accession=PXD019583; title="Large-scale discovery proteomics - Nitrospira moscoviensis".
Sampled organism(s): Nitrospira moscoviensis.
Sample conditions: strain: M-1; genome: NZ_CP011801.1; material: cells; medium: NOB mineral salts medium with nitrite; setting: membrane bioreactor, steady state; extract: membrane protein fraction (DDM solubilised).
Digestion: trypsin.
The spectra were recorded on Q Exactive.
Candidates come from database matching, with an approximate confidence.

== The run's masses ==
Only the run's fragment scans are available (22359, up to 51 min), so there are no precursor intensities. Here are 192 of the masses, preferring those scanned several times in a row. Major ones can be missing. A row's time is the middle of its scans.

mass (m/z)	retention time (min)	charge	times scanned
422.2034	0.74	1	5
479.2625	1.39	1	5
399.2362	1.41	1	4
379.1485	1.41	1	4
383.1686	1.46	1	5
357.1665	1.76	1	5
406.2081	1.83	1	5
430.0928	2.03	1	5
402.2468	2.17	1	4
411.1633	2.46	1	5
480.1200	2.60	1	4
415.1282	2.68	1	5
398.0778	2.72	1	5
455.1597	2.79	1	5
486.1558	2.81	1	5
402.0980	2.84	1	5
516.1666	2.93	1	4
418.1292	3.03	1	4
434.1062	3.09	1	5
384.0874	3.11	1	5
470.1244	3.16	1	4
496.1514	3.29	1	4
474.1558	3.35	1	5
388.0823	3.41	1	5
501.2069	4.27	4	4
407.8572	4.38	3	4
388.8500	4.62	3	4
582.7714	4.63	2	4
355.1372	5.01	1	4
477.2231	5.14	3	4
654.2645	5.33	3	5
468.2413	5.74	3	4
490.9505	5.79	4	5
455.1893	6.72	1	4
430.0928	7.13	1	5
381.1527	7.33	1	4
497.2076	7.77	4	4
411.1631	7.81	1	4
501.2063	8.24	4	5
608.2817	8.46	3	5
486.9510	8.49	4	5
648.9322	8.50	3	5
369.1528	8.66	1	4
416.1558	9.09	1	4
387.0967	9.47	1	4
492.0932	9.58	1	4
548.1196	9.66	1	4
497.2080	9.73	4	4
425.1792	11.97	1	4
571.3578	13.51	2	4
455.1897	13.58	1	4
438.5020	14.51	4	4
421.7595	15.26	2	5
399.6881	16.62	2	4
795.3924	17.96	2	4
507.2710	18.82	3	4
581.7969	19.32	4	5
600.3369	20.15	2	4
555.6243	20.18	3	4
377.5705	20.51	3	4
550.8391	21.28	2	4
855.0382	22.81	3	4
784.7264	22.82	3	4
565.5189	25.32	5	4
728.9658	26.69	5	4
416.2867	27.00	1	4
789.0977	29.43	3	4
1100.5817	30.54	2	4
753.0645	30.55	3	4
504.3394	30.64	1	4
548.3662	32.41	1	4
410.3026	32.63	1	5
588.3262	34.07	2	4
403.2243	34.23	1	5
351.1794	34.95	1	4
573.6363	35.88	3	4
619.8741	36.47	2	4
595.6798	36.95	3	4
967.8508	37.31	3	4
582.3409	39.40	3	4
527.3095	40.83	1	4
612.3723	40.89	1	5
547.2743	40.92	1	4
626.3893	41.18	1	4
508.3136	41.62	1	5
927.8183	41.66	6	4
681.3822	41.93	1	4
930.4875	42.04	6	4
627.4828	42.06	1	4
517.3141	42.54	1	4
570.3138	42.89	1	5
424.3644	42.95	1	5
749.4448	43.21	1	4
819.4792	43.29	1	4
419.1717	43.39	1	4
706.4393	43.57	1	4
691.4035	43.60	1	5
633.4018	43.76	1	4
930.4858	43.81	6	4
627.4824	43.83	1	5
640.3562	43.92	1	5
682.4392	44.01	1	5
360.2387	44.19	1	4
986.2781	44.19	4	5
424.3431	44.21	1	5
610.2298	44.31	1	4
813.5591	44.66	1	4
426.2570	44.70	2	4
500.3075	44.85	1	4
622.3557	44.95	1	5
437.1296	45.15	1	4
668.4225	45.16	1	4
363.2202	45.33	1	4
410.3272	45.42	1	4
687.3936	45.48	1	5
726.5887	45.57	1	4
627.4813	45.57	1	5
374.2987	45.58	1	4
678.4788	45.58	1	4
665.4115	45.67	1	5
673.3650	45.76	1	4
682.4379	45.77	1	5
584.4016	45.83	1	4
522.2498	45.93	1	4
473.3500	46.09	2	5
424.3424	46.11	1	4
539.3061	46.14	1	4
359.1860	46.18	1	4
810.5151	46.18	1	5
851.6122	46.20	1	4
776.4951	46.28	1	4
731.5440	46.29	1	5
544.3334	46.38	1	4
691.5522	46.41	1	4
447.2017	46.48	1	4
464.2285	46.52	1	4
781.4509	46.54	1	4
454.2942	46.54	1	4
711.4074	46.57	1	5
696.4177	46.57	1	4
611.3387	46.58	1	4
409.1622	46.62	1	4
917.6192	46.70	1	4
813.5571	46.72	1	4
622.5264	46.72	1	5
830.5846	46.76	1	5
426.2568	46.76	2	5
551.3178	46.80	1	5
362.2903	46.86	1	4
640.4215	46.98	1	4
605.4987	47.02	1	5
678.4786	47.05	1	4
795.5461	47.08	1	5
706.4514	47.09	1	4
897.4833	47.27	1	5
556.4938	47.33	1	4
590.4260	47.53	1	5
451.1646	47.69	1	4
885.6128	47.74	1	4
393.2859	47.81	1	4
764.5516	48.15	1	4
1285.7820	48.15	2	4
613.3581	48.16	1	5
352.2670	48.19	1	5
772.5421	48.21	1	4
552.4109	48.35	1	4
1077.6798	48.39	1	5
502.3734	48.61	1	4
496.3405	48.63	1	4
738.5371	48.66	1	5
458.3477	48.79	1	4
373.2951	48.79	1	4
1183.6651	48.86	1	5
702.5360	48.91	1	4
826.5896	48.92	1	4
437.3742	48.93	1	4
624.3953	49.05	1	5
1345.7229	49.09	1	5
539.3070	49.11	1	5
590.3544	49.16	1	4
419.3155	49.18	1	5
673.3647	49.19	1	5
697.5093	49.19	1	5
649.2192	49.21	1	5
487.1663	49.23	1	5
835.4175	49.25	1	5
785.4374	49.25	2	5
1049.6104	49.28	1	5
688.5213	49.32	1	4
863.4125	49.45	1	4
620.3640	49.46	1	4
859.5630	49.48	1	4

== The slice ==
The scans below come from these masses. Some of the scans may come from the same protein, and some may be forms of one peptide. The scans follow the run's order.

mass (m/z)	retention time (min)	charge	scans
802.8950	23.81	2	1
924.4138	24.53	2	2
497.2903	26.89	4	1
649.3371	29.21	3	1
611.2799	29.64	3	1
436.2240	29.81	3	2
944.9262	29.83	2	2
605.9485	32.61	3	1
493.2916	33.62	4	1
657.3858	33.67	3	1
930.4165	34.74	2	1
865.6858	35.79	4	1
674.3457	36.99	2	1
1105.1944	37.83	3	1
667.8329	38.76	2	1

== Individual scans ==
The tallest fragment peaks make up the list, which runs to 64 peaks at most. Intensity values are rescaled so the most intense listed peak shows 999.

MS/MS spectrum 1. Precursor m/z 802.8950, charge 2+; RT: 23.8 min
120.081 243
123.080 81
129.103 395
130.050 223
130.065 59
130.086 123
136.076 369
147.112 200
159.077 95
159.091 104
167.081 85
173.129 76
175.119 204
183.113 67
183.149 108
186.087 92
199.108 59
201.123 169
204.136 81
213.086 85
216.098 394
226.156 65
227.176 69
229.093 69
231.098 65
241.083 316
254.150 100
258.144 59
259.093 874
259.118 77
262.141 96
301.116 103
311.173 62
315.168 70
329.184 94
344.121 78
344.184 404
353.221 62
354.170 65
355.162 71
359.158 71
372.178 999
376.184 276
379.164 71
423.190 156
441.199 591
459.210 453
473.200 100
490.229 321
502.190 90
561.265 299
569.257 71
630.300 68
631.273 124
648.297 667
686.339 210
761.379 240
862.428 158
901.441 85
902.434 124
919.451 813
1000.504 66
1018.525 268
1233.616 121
Fragment assignments:
147.11: y1+
262.14: y2+
376.18: y3+
490.23: y4+
561.27: y5+
648.30: y6+
761.38: y7+
862.43: y8+
919.45: y9+
1018.53: y10+
1233.62: y12+
130.05: b1+
259.09: b2+
372.18: b3+
459.21: b4+
686.34: b6+
129.10: y1-H2O+
130.09: y1-NH3+
359.16: y3-NH3+
473.20: y4-NH3+
631.27: y6-NH3+
901.44: y9-H2O+
1000.50: y10-H2O+
241.08: b2-H2O+
354.17: b3-H2O+
441.20: b4-H2O+
569.26: b5-H2O+
231.10: a2+
344.18: a3+
159.08: int(GT)
173.13: int(IS-CO)
183.11: int(IS-H2O)
186.09: int(AN)
201.12: int(IS)
216.10: int(SQ)
229.09: int(NN)
258.14: int(VGT)
311.17: int(ISQ-H2O)
315.17: int(SQV)
329.18: int(ISQ)
344.12: int(NND)
Suggested sequence: (fo)-TEISQVGTISANNDK
Estimated confidence: 90%

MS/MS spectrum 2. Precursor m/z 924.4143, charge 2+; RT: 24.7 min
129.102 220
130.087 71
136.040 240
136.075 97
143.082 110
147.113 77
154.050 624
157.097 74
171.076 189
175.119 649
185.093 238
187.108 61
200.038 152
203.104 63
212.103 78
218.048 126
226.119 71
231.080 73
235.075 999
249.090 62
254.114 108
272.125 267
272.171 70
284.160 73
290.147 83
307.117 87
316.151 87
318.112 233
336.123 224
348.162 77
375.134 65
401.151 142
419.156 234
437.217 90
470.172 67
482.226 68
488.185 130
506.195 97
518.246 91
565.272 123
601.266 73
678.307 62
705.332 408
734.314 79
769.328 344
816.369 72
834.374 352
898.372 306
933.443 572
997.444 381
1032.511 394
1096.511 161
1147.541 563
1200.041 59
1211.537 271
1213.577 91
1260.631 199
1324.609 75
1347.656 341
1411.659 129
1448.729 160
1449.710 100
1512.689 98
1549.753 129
Fragment assignments:
175.12: y1+
290.15: y2+
437.22: y3+
565.27: y4+
769.33: y6+
898.37: y7+
997.44: y8+
1096.51: y9+
1211.54: y10+
1324.61: y11+
1411.66: y12+
1512.69: y13+
235.08: b2+
336.12: b3+
705.33: y6-CH4SO+
834.37: y7-CH4SO+
933.44: y8-CH4SO+
1032.51: y9-CH4SO+
1147.54: y10-CH4SO+
1260.63: y11-CH4SO+
1347.66: y12-CH4SO+
1549.75: y14-CH4SO+
171.08: b2-CH4SO+
272.13: b3-CH4SO+
318.11: b3-H2O+
419.16: b4-H2O+
506.20: b5-H2O+
734.31: b7-H2O+
316.15: int(SLD)
Suggested sequence: SM(ox)TTSLDVVEGM(ox)QFDR
Estimated confidence: 99%

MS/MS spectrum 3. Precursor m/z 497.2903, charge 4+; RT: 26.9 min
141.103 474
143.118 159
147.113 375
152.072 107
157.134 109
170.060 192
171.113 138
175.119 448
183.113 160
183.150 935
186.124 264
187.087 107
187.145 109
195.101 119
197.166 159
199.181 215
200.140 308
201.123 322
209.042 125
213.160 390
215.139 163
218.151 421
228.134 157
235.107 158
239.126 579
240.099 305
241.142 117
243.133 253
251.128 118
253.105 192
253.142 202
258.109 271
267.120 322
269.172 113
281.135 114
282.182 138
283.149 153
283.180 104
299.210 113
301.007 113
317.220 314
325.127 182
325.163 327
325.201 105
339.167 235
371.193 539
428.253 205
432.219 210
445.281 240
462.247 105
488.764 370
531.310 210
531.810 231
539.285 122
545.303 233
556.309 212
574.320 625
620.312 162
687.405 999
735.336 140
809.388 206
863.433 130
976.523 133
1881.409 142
Fragment assignments:
147.11: y1+
218.15: y2+
317.22: y3+
445.28: y4+
574.32: y5+
687.41: y6+
186.12: b1+
299.21: b2+
620.31: b5+
863.43: b7+
432.22: b7++
976.52: b8+
488.76: b8++
545.30: b9++
200.14: y2-H2O+
201.12: y2-NH3+
428.25: y4-NH3+
556.31: y5-H2O+
282.18: b2-NH3+
141.10: b2-H2O++
228.13: b4-H2O++
371.19: int(LEQ)
Suggested sequence: (cam)-KISSM(ox)KDLLPILEQVAK
Estimated confidence: 50%
Not ruled out: K(cam)ISSM(ox)KDLLPILEQVAK [40%]
Same sequence; the site is what is uncertain.

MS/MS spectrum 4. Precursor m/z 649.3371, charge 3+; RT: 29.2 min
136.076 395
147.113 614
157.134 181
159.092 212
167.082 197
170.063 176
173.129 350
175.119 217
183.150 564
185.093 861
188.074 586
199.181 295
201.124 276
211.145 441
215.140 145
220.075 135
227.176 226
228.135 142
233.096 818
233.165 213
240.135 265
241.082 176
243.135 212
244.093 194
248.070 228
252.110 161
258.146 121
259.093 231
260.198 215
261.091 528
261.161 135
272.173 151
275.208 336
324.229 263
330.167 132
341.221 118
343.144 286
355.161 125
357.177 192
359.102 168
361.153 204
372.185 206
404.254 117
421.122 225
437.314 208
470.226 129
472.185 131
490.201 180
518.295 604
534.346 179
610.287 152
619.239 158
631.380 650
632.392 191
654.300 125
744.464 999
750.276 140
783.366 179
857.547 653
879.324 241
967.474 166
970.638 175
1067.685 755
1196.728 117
Fragment assignments:
147.11: y1+
275.21: y2+
404.25: y3+
518.30: y4+
631.38: y5+
744.46: y6+
857.55: y7+
970.64: y8+
1067.69: y9+
534.35: y9++
1196.73: y10+
261.09: b2+
421.12: b3+
750.28: b6+
879.32: b7+
233.10: a2+
324.23: int(PLI)
330.17: int(SLE)
341.22: int(LIN)
343.14: int(C(cam)SL-H2O)
357.18: int(INE)
361.15: int(C(cam)SL)
437.31: int(PLIL)
490.20: int(EC(cam)SL)
Suggested sequence: MEC(cam)SLEEPLILINEKK
Estimated confidence: 99%

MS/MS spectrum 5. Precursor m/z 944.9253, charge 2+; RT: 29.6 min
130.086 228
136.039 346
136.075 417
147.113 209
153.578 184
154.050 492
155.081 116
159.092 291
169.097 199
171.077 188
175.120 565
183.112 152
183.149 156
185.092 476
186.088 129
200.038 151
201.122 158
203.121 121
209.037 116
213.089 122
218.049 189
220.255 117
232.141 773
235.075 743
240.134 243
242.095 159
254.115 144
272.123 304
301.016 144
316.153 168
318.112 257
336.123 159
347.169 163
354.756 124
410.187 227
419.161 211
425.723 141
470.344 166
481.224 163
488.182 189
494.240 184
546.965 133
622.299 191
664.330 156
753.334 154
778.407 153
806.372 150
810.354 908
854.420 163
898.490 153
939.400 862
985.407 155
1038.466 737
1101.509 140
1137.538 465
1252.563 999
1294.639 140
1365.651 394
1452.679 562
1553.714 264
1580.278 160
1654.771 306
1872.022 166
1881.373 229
Compared with scan 2, the neutral mass is about 41.02 Da heavier. The peaks in common include scan 2's b2+, b3+ and y1+. Shifted by that mass: scan 2's y6+ to 810.35, y7+ to 939.40, y8+ to 1038.47, y9+ to 1137.54, y10+ to 1252.56.
Fragment assignments:
175.12: y1+
347.17: y2+
494.24: y3+
622.30: y4+
753.33: y5+
810.35: y6+
939.40: y7+
1038.47: y8+
1137.54: y9+
1252.56: y10+
1365.65: y11+
1452.68: y12+
1553.71: y13+
1654.77: y14+
235.08: b2+
336.12: b3+
171.08: b2-CH4SO+
272.12: b3-CH4SO+
318.11: b3-H2O+
419.16: b4-H2O+
183.11: int(SL-H2O)
201.12: int(SL)
316.15: int(SLD)
Suggested sequence: SM(ox)TTSLDVVEGMQFD(cam)R
Estimated confidence: 70%
Not ruled out: other [30%]

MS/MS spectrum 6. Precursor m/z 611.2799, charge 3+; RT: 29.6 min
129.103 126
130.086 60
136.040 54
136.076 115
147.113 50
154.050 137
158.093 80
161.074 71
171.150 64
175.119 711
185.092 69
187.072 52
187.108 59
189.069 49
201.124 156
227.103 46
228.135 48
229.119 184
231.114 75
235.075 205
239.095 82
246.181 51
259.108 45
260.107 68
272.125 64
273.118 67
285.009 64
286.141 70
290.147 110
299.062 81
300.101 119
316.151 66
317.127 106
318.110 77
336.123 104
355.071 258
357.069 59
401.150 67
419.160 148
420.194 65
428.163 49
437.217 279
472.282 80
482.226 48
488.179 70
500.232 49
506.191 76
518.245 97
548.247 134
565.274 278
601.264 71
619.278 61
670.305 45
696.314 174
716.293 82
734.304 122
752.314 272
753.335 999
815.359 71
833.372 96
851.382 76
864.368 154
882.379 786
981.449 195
Compared with scan 2, this peptide measures about 16.00 Da lighter. The peaks in common include that scan's b2+, b3+, y1+, y2+, y3+ and y4+. Shifted by that mass: that scan's y6+ to 753.34, y7+ to 882.38, y8+ to 981.45.
Fragment assignments:
175.12: y1+
290.15: y2+
437.22: y3+
565.27: y4+
696.31: y5+
753.34: y6+
882.38: y7+
981.45: y8+
235.08: b2+
336.12: b3+
752.31: b7+
851.38: b8+
158.09: y1-NH3+
273.12: y2-NH3+
548.25: y4-NH3+
864.37: y7-H2O+
482.23: y8-H2O++
272.13: b3-CH4SO+
318.11: b3-H2O+
419.16: b4-H2O+
506.19: b5-H2O+
619.28: b6-H2O+
734.30: b7-H2O+
833.37: b8-H2O+
161.07: int(GM-CO)
187.07: int(EG)
189.07: int(GM)
201.12: int(SL)
229.12: int(LD)
260.11: int(MQ)
286.14: int(VEG)
316.15: int(SLD)
317.13: int(GMQ)
Suggested sequence: SM(ox)TTSLDVVEGMQFDR
Estimated confidence: 99%

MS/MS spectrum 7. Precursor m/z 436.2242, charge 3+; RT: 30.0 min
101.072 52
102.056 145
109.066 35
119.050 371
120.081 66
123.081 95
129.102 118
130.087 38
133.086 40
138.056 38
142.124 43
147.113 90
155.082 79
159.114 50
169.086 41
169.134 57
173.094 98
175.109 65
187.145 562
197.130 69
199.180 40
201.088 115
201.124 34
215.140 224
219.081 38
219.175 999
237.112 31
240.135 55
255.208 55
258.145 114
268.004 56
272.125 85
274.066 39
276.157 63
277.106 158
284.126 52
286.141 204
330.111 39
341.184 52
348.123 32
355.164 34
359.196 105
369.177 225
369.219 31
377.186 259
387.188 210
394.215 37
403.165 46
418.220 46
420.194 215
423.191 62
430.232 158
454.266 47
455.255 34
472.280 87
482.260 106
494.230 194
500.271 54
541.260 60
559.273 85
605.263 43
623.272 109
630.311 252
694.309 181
Fragment assignments:
147.11: y1+
276.16: y2+
423.19: y3+
494.23: y4+
623.27: y5+
694.31: y6+
215.14: b2+
387.19: b4+
500.27: b5+
129.10: y1-H2O+
130.09: y1-NH3+
258.15: y2-H2O+
430.23: y4-CH4SO+
559.27: y5-CH4SO+
605.26: y5-H2O+
630.31: y6-CH4SO+
197.13: b2-H2O+
369.18: b4-H2O+
482.26: b5-H2O+
187.15: a2+
359.20: a4+
472.28: a5+
272.13: int(AEA)
286.14: int(IGD)
330.11: int(EAM(ox)-H2O)
348.12: int(EAM(ox))
102.06: imm. E
Suggested sequence: TIGDLIAEAM(ox)EK
Estimated confidence: 99%

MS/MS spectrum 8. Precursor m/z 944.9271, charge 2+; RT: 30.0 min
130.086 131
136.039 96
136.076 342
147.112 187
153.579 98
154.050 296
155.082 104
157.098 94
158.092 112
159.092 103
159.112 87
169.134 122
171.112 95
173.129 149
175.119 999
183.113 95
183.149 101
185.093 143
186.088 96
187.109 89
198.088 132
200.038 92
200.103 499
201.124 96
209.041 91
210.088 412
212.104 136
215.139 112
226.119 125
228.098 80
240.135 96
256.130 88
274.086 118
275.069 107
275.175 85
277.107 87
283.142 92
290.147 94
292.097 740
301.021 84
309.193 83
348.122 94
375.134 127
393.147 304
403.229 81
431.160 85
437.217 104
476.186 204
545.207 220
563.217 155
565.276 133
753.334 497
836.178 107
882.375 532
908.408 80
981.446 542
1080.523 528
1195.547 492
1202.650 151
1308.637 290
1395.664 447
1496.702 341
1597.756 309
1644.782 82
Compared with scan 2, this peptide measures about 41.03 Da heavier. Recurring here: scan 2's y1+, y2+, y3+ and y4+.
Fragment assignments:
175.12: y1+
290.15: y2+
437.22: y3+
565.28: y4+
753.33: y6+
882.38: y7+
981.45: y8+
1080.52: y9+
1195.55: y10+
1308.64: y11+
1395.66: y12+
1496.70: y13+
1597.76: y14+
292.10: b2+
393.15: b3+
908.41: b8+
158.09: y1-NH3+
228.10: b2-CH4SO+
274.09: b2-H2O+
375.13: b3-H2O+
476.19: b4-H2O+
563.22: b5-H2O+
173.13: int(SL-CO)
183.11: int(SL-H2O)
201.12: int(SL)
Suggested sequence: (cam)-SM(ox)TTSLDVVEGMQFDR
Estimated confidence: 80%
Not ruled out: other [20%]

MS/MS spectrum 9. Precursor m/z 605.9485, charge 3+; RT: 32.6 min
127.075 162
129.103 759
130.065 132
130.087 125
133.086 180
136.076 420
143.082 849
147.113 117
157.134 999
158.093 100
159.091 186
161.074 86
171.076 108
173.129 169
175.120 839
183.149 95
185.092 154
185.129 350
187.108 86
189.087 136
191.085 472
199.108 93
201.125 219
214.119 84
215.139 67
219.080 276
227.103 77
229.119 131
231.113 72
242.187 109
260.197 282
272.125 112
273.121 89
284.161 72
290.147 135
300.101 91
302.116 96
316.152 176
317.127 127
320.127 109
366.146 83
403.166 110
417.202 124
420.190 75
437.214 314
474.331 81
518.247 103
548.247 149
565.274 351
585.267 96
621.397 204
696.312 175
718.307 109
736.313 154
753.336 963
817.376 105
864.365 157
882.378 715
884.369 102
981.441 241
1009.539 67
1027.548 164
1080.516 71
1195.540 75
Compared with scan 6, this peptide measures about 15.99 Da lighter. Recurring here: scan 6's y1+, y2+, y3+, y4+, y5+, y6+, y7+ and y8+. Shifted by that mass: scan 6's b2+ to 219.08, b3+ to 320.13, b7+ to 736.31.
Fragment assignments:
175.12: y1+
290.15: y2+
437.21: y3+
565.27: y4+
696.31: y5+
753.34: y6+
882.38: y7+
981.44: y8+
1080.52: y9+
1195.54: y10+
219.08: b2+
320.13: b3+
736.31: b7+
158.09: y1-NH3+
273.12: y2-NH3+
420.19: y3-NH3+
548.25: y4-NH3+
864.37: y7-H2O+
302.12: b3-H2O+
403.17: b4-H2O+
718.31: b7-H2O+
817.38: b8-H2O+
191.09: a2+
171.08: int(TS-H2O)
173.13: int(SL-CO)
189.09: int(TS)
201.13: int(SL)
229.12: int(LD)
316.15: int(SLD)
317.13: int(GMQ)
Suggested sequence: SMTTSLDVVEGMQFDR
Estimated confidence: 99%

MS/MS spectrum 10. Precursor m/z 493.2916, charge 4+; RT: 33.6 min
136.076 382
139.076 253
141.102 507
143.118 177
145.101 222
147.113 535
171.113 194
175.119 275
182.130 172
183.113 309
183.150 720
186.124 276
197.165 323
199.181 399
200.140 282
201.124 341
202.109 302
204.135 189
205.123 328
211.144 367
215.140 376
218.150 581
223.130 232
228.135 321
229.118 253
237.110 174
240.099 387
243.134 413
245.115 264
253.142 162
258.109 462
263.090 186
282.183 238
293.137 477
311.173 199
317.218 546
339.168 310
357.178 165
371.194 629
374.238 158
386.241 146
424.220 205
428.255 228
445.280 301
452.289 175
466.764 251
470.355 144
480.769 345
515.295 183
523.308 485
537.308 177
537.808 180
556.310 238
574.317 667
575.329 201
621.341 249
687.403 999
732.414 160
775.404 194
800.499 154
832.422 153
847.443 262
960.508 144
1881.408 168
Fragment assignments:
147.11: y1+
218.15: y2+
317.22: y3+
445.28: y4+
574.32: y5+
687.40: y6+
800.50: y7+
186.12: b1+
386.24: b3+
732.41: b6+
847.44: b7+
424.22: b7++
960.51: b8+
480.77: b8++
537.31: b9++
200.14: y2-H2O+
201.12: y2-NH3+
428.26: y4-NH3+
556.31: y5-H2O+
282.18: b2-NH3+
141.10: b2-H2O++
228.14: b4-H2O++
339.17: int(EQV-H2O)
357.18: int(EQV)
371.19: int(LEQ)
537.81: b9++ iso1
Suggested sequence: (cam)-KISSMKDLLPILEQVAK
Estimated confidence: 45%
Not ruled out: K(cam)ISSMKDLLPILEQVAK [45%]
Same sequence; the site is what is uncertain.

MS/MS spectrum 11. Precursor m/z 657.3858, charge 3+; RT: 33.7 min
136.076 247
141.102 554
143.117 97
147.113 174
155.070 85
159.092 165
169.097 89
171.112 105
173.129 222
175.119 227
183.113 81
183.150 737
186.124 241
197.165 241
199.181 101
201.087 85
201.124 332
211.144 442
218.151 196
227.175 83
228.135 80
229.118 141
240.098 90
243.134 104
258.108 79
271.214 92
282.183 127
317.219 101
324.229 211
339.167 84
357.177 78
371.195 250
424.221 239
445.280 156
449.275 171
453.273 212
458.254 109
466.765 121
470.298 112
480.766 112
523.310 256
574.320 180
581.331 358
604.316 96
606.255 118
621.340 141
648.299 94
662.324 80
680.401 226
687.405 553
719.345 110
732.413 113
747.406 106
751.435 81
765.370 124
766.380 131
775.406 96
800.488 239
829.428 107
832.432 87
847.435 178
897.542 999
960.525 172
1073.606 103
Fragment assignments:
147.11: y1+
218.15: y2+
317.22: y3+
445.28: y4+
574.32: y5+
687.41: y6+
800.49: y7+
897.54: y8+
449.28: y8++
186.12: b1+
604.32: b5+
732.41: b6+
847.44: b7+
424.22: b7++
960.53: b8+
480.77: b8++
1073.61: b9+
201.12: y2-NH3+
282.18: b2-NH3+
141.10: b2-H2O++
228.14: b4-H2O++
829.43: b7-H2O+
271.21: a2+
143.12: int(VA-CO)
171.11: int(VA)
183.15: int(LP-CO)
199.18: int(LL-CO)
211.14: int(LP)
227.18: int(LL)
229.12: int(DL)
240.10: int(EQ-H2O)
243.13: int(LE)
258.11: int(EQ)
324.23: int(LLP)
339.17: int(EQV-H2O)
357.18: int(EQV)
371.20: int(LEQ)
453.27: int(PILE)
470.30: int(KDLL)
581.33: int(PILEQ)
680.40: int(PILEQV)
Suggested sequence: (cam)-KISSMKDLLPILEQVAK
Estimated confidence: 50%
Not ruled out: K(cam)ISSMKDLLPILEQVAK [40%]
Same sequence; the site is what is uncertain.

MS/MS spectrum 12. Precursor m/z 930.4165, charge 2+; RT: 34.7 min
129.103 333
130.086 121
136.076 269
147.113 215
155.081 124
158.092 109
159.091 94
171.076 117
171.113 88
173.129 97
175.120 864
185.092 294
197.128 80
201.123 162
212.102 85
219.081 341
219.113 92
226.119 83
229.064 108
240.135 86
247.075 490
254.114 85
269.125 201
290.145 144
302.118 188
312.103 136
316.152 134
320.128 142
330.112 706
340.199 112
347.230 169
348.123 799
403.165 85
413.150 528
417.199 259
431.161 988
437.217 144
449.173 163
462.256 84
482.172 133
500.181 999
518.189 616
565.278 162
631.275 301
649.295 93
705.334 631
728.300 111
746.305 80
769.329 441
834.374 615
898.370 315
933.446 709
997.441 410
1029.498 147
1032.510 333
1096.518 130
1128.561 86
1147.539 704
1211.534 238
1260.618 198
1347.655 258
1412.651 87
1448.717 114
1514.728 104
Compared with scan 2, the neutral mass is about 12.00 Da heavier. Shared peaks include scan 2's y2+, y3+, y4+, y6+, y7+, y8+, y9+ and y10+. Moved by the same mass: scan 2's b2+ to 247.08, b3+ to 348.12.
Fragment assignments:
175.12: y1+
290.15: y2+
437.22: y3+
565.28: y4+
769.33: y6+
898.37: y7+
997.44: y8+
1096.52: y9+
1211.53: y10+
247.08: b2+
348.12: b3+
449.17: b4+
649.30: b6+
158.09: y1-NH3+
705.33: y6-CH4SO+
834.37: y7-CH4SO+
933.45: y8-CH4SO+
1032.51: y9-CH4SO+
1147.54: y10-CH4SO+
1260.62: y11-CH4SO+
1347.66: y12-CH4SO+
229.06: b2-H2O+
330.11: b3-H2O+
431.16: b4-H2O+
518.19: b5-H2O+
631.28: b6-H2O+
746.31: b7-H2O+
219.08: a2+
320.13: a3+
173.13: int(SL-CO)
201.12: int(SL)
316.15: int(SLD)
417.20: int(TSLD)
Suggested sequence: (fo)-SMTTSLDVVEGM(ox)QFDR
Estimated confidence: 90%

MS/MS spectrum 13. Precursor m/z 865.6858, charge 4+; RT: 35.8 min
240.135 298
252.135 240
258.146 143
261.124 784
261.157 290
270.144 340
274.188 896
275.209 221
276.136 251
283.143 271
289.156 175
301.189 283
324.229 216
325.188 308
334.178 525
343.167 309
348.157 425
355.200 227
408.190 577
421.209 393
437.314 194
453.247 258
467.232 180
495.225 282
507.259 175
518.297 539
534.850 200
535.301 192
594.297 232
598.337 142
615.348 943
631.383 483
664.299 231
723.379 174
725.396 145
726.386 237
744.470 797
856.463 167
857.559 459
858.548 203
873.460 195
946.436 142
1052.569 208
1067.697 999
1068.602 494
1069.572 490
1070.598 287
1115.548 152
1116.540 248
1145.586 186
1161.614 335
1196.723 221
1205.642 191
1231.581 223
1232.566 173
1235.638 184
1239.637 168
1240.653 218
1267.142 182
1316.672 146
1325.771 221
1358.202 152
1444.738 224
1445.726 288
Relative to scan 4, this peptide measures about 1513.72 Da heavier. Shared peaks include scan 4's y2+, y4+, y5+, y6+, y7+, y9+ and y10+.
Fragment assignments:
275.21: y2+
518.30: y4+
631.38: y5+
744.47: y6+
857.56: y7+
1067.70: y9+
1196.72: y10+
1325.77: y11+
1267.14: y21++
1316.67: y22++
334.18: b3+
421.21: b4+
1115.55: y18-NH3++
324.23: int(PLI)
348.16: int(SPY)
408.19: int(PYF)
437.31: int(PLIL)
495.23: int(SPYF)
Suggested sequence: GYISPYFVTNAERM(ox)EC(cam)SLEEPLILINEKK
Estimated confidence: 90%

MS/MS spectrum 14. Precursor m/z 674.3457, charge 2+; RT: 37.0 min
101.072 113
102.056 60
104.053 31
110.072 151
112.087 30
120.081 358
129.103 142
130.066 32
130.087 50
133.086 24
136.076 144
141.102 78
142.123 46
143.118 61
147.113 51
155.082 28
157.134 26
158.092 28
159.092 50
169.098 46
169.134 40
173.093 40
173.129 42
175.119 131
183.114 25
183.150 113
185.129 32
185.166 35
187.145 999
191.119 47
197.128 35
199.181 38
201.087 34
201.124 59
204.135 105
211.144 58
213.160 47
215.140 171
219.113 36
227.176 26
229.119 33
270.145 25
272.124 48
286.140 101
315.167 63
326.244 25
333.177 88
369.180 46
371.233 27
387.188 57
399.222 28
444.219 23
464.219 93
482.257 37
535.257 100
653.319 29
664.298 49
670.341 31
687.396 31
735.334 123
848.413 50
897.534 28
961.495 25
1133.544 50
Relative to scan 7, the neutral mass is about 41.03 Da heavier. Recurring here: scan 7's b2+, b4+ and y1+. Shifted by that mass: scan 7's y3+ to 464.22, y4+ to 535.26, y5+ to 664.30, y6+ to 735.33.
Fragment assignments:
147.11: y1+
333.18: y2+
464.22: y3+
535.26: y4+
664.30: y5+
735.33: y6+
848.41: y7+
961.50: y8+
1133.54: y10+
215.14: b2+
387.19: b4+
129.10: y1-H2O+
130.09: y1-NH3+
315.17: y2-H2O+
197.13: b2-H2O+
369.18: b4-H2O+
482.26: b5-H2O+
187.15: a2+
157.13: int(IA-CO)
173.09: int(AE-CO)
185.13: int(IA)
199.18: int(LI-CO)
201.09: int(AE)
201.12: int(DL-CO)
227.18: int(LI)
229.12: int(DL)
272.12: int(AEA)
286.14: int(IGD)
399.22: int(IGDL)
102.06: imm. E
104.05: imm. M
Suggested sequence: TIGDLIAEAME(cam)K
Estimated confidence: 75%
Not ruled out: other [25%]

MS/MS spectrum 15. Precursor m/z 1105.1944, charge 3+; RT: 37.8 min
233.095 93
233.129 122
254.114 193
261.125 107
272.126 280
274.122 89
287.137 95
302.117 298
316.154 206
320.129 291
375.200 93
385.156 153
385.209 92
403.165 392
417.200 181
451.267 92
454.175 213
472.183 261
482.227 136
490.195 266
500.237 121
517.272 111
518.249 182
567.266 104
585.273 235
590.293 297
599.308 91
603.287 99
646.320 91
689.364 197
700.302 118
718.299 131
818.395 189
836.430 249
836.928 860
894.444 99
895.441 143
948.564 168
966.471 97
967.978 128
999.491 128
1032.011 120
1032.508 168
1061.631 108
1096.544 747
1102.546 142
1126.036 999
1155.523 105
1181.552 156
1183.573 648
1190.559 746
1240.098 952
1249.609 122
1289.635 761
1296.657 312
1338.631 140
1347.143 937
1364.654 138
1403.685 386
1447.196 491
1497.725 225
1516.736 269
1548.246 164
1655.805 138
Fragment assignments:
375.20: y3+
590.29: y5+
689.36: y6+
836.43: y7+
999.49: y8+
1096.54: y9+
1183.57: y10+
1296.66: y11+
1516.74: y13+
836.93: y14++
894.44: y15++
967.98: y16++
1032.01: y17++
1126.04: y19++
1190.56: y20++
1240.10: y21++
1289.64: y22++
1347.14: y23++
1403.69: y24++
1447.20: y25++
1497.73: y26++
1548.25: y27++
1032.51: y27+++
320.13: b3+
287.14: y2-NH3+
1655.81: y14-NH3+
1181.55: y20-H2O++
1338.63: y23-NH3++
302.12: b3-H2O+
403.17: b4-H2O+
490.20: b5-H2O+
603.29: b6-H2O+
233.10: int(MT)
233.13: int(PY-CO)
261.13: int(PY)
316.15: int(SLD)
385.21: int(VVEG)
417.20: int(TSLD)
Suggested sequence: SMTTSLDVVEGMQFDRGYISPYFVTNAER
Estimated confidence: 99%

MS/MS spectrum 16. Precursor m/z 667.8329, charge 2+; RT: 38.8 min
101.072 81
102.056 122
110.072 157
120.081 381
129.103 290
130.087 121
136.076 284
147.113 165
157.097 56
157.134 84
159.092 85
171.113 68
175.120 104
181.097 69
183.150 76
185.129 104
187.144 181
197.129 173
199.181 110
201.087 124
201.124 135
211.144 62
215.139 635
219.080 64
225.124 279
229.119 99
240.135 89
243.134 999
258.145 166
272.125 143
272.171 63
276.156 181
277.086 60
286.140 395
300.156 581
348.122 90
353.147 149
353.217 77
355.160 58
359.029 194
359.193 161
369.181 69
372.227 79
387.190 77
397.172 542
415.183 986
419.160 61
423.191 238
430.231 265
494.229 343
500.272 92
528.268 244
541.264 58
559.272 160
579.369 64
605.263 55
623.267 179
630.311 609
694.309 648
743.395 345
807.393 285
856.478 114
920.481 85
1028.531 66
Against scan 7, this peptide measures about 28.00 Da heavier. Recurring here: that scan's y1+, y2+, y3+, y4+, y5+ and y6+. Moved by the same mass: scan 7's b2+ to 243.13, b4+ to 415.18, b5+ to 528.27.
Fragment assignments:
147.11: y1+
276.16: y2+
423.19: y3+
494.23: y4+
623.27: y5+
694.31: y6+
807.39: y7+
920.48: y8+
243.13: b2+
300.16: b3+
415.18: b4+
528.27: b5+
129.10: y1-H2O+
130.09: y1-NH3+
258.15: y2-H2O+
359.19: y3-CH4SO+
430.23: y4-CH4SO+
559.27: y5-CH4SO+
605.26: y5-H2O+
630.31: y6-CH4SO+
743.40: y7-CH4SO+
856.48: y8-CH4SO+
1028.53: y10-CH4SO+
225.12: b2-H2O+
397.17: b4-H2O+
102.06: a1+
215.14: a2+
387.19: a4+
500.27: a5+
157.13: int(IA-CO)
171.11: int(IG)
185.13: int(IA)
201.09: int(AE)
201.12: int(DL-CO)
219.08: int(AM(ox))
229.12: int(DL)
272.13: int(AEA)
277.09: int(M(ox)E)
286.14: int(IGD)
348.12: int(EAM(ox))
419.16: int(AEAM(ox))
Suggested sequence: (fo)-TIGDLIAEAM(ox)EK
Estimated confidence: 90%

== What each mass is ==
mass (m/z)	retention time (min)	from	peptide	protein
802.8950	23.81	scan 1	(fo)-TEISQVGTISANNDK	groEL
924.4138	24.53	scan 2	SM(ox)TTSLDVVEGM(ox)QFDR	groEL
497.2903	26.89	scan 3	(cam)-KISSM(ox)KDLLPILEQVAK (site uncertain)	groEL
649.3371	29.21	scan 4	MEC(cam)SLEEPLILINEKK	groEL
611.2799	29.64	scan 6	SM(ox)TTSLDVVEGMQFDR	groEL
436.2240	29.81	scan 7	TIGDLIAEAM(ox)EK	groEL
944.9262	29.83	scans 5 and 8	(cam)-SM(ox)TTSLDVVEGMQFDR (uncertain)	groEL, if the peptide is right
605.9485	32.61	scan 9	SMTTSLDVVEGMQFDR	groEL
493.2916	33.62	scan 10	(cam)-KISSMKDLLPILEQVAK (site uncertain)	groEL
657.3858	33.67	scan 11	(cam)-KISSMKDLLPILEQVAK (site uncertain)	groEL
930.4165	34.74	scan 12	(fo)-SMTTSLDVVEGM(ox)QFDR	groEL
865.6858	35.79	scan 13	GYISPYFVTNAERM(ox)EC(cam)SLEEPLILINEKK	groEL
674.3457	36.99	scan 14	TIGDLIAEAME(cam)K (uncertain)	groEL, if the peptide is right
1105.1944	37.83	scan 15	SMTTSLDVVEGMQFDRGYISPYFVTNAER	groEL
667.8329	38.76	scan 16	(fo)-TIGDLIAEAM(ox)EK	groEL

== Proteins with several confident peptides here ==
- Scans 1, 2, 3, 4, 6, 7, 9, 10, 11, 12, 13, 15 and 16: 7 peptides of Chaperonin GroEL (groEL, A0A0K2G9S5). These scans cover residues 141-167 and 181-241 of its 545 residues. Scans 5, 8 and 14 may belong here too.